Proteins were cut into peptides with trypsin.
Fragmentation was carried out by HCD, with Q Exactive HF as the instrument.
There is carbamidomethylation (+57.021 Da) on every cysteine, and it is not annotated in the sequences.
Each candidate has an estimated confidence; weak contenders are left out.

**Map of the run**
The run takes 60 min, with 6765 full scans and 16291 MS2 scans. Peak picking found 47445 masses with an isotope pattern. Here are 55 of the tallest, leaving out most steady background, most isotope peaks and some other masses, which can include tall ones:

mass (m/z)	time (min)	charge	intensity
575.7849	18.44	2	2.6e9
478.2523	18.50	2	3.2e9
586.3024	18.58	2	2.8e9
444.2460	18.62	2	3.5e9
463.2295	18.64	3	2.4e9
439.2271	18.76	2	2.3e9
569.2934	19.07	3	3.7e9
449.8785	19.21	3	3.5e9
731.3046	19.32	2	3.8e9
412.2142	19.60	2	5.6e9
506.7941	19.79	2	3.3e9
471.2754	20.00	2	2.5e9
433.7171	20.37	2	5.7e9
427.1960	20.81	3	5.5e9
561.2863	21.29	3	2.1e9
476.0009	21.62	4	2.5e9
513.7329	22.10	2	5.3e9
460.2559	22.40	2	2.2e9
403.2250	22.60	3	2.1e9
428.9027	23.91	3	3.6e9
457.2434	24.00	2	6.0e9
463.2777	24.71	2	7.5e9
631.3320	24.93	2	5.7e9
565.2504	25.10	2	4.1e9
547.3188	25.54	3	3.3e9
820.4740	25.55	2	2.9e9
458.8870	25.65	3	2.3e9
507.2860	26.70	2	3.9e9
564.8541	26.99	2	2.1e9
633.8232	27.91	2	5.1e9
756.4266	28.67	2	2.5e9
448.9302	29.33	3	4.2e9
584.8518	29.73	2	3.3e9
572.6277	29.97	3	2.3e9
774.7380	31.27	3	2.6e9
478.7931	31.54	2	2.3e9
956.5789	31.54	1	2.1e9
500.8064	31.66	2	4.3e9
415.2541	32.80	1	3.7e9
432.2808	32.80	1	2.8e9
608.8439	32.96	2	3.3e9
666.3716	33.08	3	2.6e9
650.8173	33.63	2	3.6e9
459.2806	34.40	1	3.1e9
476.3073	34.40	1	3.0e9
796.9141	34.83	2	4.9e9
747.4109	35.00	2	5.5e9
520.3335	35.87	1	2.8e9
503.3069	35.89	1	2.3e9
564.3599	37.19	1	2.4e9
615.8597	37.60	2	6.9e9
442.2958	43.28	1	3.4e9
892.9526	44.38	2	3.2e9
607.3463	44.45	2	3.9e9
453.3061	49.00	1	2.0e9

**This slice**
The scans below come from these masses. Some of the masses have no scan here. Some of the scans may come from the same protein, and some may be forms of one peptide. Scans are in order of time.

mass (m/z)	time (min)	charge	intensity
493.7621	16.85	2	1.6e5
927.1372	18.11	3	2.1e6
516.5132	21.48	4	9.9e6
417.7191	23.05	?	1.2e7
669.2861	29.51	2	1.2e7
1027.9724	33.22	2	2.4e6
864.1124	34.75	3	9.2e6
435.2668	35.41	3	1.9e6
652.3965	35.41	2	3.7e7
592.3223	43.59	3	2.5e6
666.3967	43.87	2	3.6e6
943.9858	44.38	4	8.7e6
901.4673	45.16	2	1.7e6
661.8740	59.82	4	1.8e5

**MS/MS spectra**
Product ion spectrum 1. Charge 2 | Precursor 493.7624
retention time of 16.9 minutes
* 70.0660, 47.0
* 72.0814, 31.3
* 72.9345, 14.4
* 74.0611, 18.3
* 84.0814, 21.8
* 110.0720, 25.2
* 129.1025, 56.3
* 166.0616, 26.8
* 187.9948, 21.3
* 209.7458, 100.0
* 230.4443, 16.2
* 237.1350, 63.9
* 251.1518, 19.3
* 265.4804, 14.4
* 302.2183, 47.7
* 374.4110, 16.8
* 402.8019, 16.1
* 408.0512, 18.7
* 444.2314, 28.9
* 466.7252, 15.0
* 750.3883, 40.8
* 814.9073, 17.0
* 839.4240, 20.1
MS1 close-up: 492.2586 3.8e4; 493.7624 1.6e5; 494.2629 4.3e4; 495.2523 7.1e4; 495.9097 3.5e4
Hits:
  HVGGVAQYR (prob. 40%)
Matched peaks:
imm V 72.0814
imm H 110.0720
b2 237.1350
y7 750.3883

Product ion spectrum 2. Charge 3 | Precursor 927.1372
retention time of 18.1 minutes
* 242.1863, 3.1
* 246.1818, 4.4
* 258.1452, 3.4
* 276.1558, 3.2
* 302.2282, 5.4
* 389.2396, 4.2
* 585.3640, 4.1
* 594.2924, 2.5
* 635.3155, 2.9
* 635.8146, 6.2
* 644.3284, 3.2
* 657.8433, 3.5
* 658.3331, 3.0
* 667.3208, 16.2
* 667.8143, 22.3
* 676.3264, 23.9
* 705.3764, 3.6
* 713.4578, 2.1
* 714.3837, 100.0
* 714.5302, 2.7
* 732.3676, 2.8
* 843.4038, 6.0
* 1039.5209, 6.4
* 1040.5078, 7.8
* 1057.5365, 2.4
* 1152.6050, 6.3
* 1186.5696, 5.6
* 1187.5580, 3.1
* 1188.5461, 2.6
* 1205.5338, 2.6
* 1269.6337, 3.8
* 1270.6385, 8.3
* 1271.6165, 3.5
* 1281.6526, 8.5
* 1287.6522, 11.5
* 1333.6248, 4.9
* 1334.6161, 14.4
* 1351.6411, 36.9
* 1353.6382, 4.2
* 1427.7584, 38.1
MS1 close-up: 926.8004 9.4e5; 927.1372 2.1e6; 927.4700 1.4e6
Hits: unassigned

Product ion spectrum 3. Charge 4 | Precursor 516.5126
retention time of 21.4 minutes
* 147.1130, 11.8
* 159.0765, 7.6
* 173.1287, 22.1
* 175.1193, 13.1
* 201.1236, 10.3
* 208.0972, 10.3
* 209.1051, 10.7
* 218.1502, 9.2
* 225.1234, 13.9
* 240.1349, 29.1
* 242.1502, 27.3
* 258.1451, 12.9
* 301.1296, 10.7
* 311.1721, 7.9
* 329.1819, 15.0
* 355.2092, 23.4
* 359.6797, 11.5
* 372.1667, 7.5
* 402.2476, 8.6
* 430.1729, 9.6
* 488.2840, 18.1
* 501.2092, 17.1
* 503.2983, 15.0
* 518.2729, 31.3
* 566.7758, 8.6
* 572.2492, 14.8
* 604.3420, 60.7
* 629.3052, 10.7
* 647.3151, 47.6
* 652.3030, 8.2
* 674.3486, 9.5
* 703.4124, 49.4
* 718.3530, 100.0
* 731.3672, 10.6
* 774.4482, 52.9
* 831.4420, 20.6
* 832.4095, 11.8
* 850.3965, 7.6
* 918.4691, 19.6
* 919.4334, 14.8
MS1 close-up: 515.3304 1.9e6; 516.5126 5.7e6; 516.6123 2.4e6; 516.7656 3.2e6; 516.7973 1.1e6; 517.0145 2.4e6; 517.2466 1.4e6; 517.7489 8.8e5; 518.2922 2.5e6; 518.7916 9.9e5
Hits:
  (+42.01)-M(+15.99)NPIFSVGIQSLWDELR (prob. 65%)
Matched peaks:
y1 175.1193
int IQS-H2O 311.1721
int IQS 329.1819
y5++ 359.6797
y5 718.3530
y6 831.4420
y7 918.4691
Probably co-isolated: IGSHAGEYGGEALER, 3+, precursor 515.92. Ions: b3 258.1451, y4 488.2840, b7 652.3030, y6 674.3486, y7 731.3672

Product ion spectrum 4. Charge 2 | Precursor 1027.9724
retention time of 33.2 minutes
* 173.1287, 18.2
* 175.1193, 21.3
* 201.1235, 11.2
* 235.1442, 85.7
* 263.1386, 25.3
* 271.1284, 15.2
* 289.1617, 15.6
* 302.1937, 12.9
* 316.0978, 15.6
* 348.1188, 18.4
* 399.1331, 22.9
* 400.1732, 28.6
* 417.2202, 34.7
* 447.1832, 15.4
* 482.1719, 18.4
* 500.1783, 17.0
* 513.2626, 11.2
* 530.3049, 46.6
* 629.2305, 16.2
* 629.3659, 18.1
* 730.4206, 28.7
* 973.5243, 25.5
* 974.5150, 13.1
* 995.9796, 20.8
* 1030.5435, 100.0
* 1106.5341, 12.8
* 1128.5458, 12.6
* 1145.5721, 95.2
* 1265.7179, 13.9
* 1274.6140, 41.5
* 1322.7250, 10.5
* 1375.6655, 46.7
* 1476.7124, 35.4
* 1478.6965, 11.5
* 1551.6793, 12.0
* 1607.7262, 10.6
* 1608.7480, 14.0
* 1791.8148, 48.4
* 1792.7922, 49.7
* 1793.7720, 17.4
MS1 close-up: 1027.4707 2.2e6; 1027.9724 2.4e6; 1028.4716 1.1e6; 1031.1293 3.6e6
Hits: no peptide assigned

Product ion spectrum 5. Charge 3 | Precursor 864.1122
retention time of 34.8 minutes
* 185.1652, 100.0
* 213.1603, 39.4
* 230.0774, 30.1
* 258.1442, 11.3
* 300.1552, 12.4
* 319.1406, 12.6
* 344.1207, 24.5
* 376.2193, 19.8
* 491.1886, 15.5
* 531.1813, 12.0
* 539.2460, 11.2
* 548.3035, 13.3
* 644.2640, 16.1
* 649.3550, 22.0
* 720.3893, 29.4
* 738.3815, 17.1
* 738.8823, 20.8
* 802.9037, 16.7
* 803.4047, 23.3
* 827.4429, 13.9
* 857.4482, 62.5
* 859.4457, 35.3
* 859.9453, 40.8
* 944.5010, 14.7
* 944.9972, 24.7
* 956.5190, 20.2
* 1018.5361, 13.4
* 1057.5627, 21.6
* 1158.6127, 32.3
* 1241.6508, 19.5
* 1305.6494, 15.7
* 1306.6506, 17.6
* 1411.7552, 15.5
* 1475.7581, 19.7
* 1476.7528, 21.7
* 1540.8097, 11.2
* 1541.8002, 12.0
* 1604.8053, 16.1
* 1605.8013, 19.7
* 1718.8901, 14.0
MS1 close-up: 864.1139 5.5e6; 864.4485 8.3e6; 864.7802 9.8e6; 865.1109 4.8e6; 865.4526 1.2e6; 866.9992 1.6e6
Hits: none found

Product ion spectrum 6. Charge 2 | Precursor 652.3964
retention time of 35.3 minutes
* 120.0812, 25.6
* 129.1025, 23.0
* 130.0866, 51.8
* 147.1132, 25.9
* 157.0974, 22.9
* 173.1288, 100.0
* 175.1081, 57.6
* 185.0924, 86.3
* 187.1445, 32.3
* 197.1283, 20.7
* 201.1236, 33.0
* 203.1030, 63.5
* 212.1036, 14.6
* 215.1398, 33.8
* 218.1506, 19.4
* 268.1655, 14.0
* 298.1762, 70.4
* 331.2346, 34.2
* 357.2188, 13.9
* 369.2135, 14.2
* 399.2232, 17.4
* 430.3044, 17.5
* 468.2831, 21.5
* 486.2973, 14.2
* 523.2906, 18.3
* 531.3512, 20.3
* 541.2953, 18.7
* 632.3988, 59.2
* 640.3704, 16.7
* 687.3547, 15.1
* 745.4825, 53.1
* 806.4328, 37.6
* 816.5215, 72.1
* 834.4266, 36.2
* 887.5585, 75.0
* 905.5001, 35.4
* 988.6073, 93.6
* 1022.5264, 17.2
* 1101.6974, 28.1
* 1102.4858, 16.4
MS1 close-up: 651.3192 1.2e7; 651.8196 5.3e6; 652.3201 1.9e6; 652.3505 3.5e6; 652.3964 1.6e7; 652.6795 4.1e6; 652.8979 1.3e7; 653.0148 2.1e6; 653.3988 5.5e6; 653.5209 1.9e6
Hits:
  TTLTAAITTVLAK (prob. 99%)
Matched peaks:
y1-H2O 129.1025
y1-NH3 130.0866
y1 147.1132
a2 175.1081
b2-H2O 185.0924
int TL-CO 187.1445
int TL-H2O 197.1283
y2-NH3 201.1236
b2 203.1030
int TL 215.1398
y2 218.1506
b3-H2O 298.1762
y3 331.2346
b4-H2O 399.2232
y4 430.3044
y10-NH3++ 486.2973
y5 531.3512
b6-H2O 541.2953
y6 632.3988
y7 745.4825
y8 816.5215
y9 887.5585
y10 988.6073
y11 1101.6974

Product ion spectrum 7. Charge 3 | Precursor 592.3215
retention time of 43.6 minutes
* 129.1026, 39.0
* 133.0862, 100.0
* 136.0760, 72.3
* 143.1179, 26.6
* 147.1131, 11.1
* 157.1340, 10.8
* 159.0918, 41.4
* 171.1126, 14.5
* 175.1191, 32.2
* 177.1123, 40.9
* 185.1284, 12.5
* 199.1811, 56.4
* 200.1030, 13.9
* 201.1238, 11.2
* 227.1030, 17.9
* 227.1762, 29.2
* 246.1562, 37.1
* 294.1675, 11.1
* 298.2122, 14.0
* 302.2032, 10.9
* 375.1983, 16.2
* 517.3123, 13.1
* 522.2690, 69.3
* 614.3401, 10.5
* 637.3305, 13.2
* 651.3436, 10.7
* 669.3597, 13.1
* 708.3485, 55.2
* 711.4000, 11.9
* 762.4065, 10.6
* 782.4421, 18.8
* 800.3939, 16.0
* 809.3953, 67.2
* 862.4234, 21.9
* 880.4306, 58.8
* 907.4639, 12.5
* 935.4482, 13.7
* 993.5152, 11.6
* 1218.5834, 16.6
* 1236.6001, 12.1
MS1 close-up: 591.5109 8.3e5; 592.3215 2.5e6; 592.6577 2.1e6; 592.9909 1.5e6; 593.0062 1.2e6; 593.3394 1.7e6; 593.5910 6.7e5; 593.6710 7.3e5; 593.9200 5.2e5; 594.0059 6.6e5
Hits:
  LLAAGIGDALATWFEAR (prob. 99%)
Matched peaks:
int GI-CO 143.1179
int LA-CO 157.1340
imm W 159.0918
int GI 171.1126
y1 175.1191
int LA 185.1284
a2 199.1811
int AAG 200.1030
b2 227.1762
y2 246.1562
b3 298.2122
y3 375.1983
y4 522.2690
y5 708.3485
b8 711.4000
b9 782.4421
y6 809.3953
y7-H2O 862.4234
y7 880.4306
y8 993.5152
y11-H2O 1218.5834
y11 1236.6001

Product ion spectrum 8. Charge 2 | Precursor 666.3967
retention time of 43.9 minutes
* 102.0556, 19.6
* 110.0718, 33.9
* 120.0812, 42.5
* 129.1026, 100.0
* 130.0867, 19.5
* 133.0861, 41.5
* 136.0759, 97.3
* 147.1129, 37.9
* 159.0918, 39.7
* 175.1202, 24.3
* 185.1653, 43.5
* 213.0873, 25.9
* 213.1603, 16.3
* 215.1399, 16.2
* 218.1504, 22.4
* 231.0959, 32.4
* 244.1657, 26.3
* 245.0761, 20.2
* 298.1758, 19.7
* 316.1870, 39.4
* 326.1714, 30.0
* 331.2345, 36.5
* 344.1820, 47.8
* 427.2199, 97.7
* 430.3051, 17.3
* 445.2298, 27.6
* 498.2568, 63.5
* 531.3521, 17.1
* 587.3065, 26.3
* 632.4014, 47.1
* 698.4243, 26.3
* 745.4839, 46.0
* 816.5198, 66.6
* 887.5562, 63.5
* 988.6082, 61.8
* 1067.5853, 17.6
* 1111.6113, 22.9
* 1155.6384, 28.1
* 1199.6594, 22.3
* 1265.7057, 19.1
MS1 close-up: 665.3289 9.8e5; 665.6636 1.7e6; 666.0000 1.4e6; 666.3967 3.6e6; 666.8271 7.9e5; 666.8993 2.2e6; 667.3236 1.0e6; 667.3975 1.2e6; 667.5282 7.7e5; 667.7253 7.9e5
Relative to scan 6, the neutral mass is about 28.00 Da heavier. The peaks in common include scan 6's y3, y4, y5, y6, y7, y8, y9 and y10.
Hits:
  (+27.99)-TTLTAAITTVLAK (prob. 80%)
Matched peaks:
a1 102.0556
y1-H2O 129.1026
y1-NH3 130.0867
y1 147.1129
int VL-CO 185.1653
b2-H2O 213.0873
int VL 213.1603
int TL 215.1399
y2 218.1504
b2 231.0959
a3 316.1870
b3-H2O 326.1714
y3 331.2345
b3 344.1820
b4-H2O 427.2199
y4 430.3051
b4 445.2298
b5-H2O 498.2568
y5 531.3521
b6 587.3065
y6 632.4014
y7 745.4839
y8 816.5198
y9 887.5562
y10 988.6082

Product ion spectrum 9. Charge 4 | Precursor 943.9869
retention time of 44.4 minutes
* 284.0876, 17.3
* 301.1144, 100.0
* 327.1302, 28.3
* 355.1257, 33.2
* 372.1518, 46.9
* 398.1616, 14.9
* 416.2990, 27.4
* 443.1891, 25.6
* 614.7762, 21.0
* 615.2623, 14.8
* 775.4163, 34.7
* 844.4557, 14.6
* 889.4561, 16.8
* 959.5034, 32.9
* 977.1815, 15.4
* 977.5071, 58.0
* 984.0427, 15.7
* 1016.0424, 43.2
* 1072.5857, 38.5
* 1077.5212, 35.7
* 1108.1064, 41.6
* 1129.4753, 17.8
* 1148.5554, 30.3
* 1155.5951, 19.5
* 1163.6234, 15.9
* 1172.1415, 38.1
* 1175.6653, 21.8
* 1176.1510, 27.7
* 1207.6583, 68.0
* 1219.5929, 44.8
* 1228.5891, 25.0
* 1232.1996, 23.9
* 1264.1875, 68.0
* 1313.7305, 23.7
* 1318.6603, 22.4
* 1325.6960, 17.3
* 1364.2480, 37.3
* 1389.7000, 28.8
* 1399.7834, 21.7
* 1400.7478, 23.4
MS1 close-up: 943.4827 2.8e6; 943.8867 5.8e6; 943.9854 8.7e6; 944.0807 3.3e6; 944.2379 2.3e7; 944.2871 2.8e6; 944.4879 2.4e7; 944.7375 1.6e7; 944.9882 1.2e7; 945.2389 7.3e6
Hits:
  ANDAAGDGTTTATVLAQAIITEGLKAVAAGMNPM(+15.99)DLKR (prob. 98%)
Matched peaks:
b3-NH3 284.0876
b3 301.1144
b4-NH3 355.1257
b4 372.1518
y3 416.2990
b5 443.1891
y6 775.4163
y16++ 844.4557
y7 889.4561
y18++ 959.5034
y19-CH4SO++ 984.0427
y19++ 1016.0424
y20++ 1072.5857
y9 1077.5212
y21++ 1108.1064
b13-H2O 1129.4753
y10 1148.5554
y11-CH4SO 1155.5951
y22-NH3++ 1163.6234
y22++ 1172.1415
y23++ 1207.6583
y11 1219.5929
y24-CH4SO++ 1232.1996
y24++ 1264.1875
y25++ 1313.7305
y12 1318.6603
y13-CH4SO 1325.6960
y26++ 1364.2480
y13 1389.7000
y27++ 1399.7834

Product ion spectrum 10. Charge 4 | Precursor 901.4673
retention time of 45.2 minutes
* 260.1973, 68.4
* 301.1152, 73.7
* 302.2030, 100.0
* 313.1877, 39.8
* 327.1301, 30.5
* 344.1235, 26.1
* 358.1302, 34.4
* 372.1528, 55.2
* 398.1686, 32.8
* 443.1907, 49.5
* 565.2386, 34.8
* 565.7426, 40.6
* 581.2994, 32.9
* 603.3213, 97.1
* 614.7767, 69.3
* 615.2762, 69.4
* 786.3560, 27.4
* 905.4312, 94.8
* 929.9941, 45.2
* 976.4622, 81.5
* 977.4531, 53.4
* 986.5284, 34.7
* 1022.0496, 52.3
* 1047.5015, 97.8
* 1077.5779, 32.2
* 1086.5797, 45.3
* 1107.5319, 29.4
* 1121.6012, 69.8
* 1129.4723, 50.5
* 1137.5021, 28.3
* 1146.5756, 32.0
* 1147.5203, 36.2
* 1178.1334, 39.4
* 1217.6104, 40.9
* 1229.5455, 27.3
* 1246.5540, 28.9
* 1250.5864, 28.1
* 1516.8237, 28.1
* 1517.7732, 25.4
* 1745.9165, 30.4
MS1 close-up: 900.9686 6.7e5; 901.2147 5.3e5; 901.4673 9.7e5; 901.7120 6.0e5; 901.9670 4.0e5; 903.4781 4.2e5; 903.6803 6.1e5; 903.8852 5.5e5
Hits:
  ANDAAGDGTTTATVLAQAIITEGLKAVAAGMNPMDLK isolated at M+2 (prob. 90%)
Matched peaks:
y2 260.1973
b3 301.1152
int LAQ 313.1877
b4 372.1528
b5 443.1907
y5 603.3213
y8 905.4312
y18++ 929.9941
y9 976.4622
y19++ 986.5284
y20++ 1022.0496
y10 1047.5015
y21-NH3++ 1077.5779
y22++ 1121.6012
b13-H2O 1129.4723
y11 1146.5756
y23++ 1178.1334
y12 1217.6104
b14-NH3 1229.5455
b14 1246.5540
y17 1745.9165

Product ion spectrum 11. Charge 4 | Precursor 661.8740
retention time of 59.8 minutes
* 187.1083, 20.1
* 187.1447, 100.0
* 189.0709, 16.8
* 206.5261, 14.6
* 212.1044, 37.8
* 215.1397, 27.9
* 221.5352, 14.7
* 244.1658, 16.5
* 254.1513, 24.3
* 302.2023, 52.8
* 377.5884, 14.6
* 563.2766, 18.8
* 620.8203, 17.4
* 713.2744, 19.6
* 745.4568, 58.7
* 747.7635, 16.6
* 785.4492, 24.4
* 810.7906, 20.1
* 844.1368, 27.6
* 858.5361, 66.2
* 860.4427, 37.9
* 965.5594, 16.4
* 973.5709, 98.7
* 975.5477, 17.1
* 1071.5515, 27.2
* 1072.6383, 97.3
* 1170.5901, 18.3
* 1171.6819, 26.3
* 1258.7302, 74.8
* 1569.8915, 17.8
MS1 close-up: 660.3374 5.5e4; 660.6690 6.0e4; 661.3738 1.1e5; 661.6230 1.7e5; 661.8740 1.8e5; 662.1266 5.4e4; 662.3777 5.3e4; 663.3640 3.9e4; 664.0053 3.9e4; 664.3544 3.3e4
Hits:
  ITGMAFRVPTPN(+0.98)VSVVDLTVRLEK isolated at M+1 (prob. 55%)
  ITGMAFRVPTPNVSVVDLTVRLEK isolated at M+2 (prob. 35%)
Matched peaks for the first candidate:
int VS 187.1083
a2 187.1447
int GM 189.0709
b2 215.1397
a3 244.1658
b3-H2O 254.1513
y6 745.4568
y20+++ 747.7635
y14++ 785.4492
y23+++ 844.1368
y7 858.5361
y8 973.5709
y9 1072.6383
y11 1258.7302
y14 1569.8915

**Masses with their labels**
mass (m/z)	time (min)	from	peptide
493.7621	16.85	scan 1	HVGGVAQYR (only a guess)
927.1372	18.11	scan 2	no label
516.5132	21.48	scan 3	(+42.01)-M(+15.99)NPIFSVGIQSLWDELR (uncertain)
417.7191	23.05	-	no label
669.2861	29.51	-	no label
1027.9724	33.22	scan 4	no label
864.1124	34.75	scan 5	no label
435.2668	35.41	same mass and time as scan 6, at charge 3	TTLTAAITTVLAK
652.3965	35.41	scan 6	TTLTAAITTVLAK
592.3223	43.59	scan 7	LLAAGIGDALATWFEAR
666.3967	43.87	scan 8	(+27.99)-TTLTAAITTVLAK (uncertain)
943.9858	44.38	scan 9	ANDAAGDGTTTATVLAQAIITEGLKAVAAGMNPM(+15.99)DLKR
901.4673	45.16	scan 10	ANDAAGDGTTTATVLAQAIITEGLKAVAAGMNPMDLK isolated at M+2
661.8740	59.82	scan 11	ITGMAFRVPTPN(+0.98)VSVVDLTVRLEK isolated at M+1 (uncertain)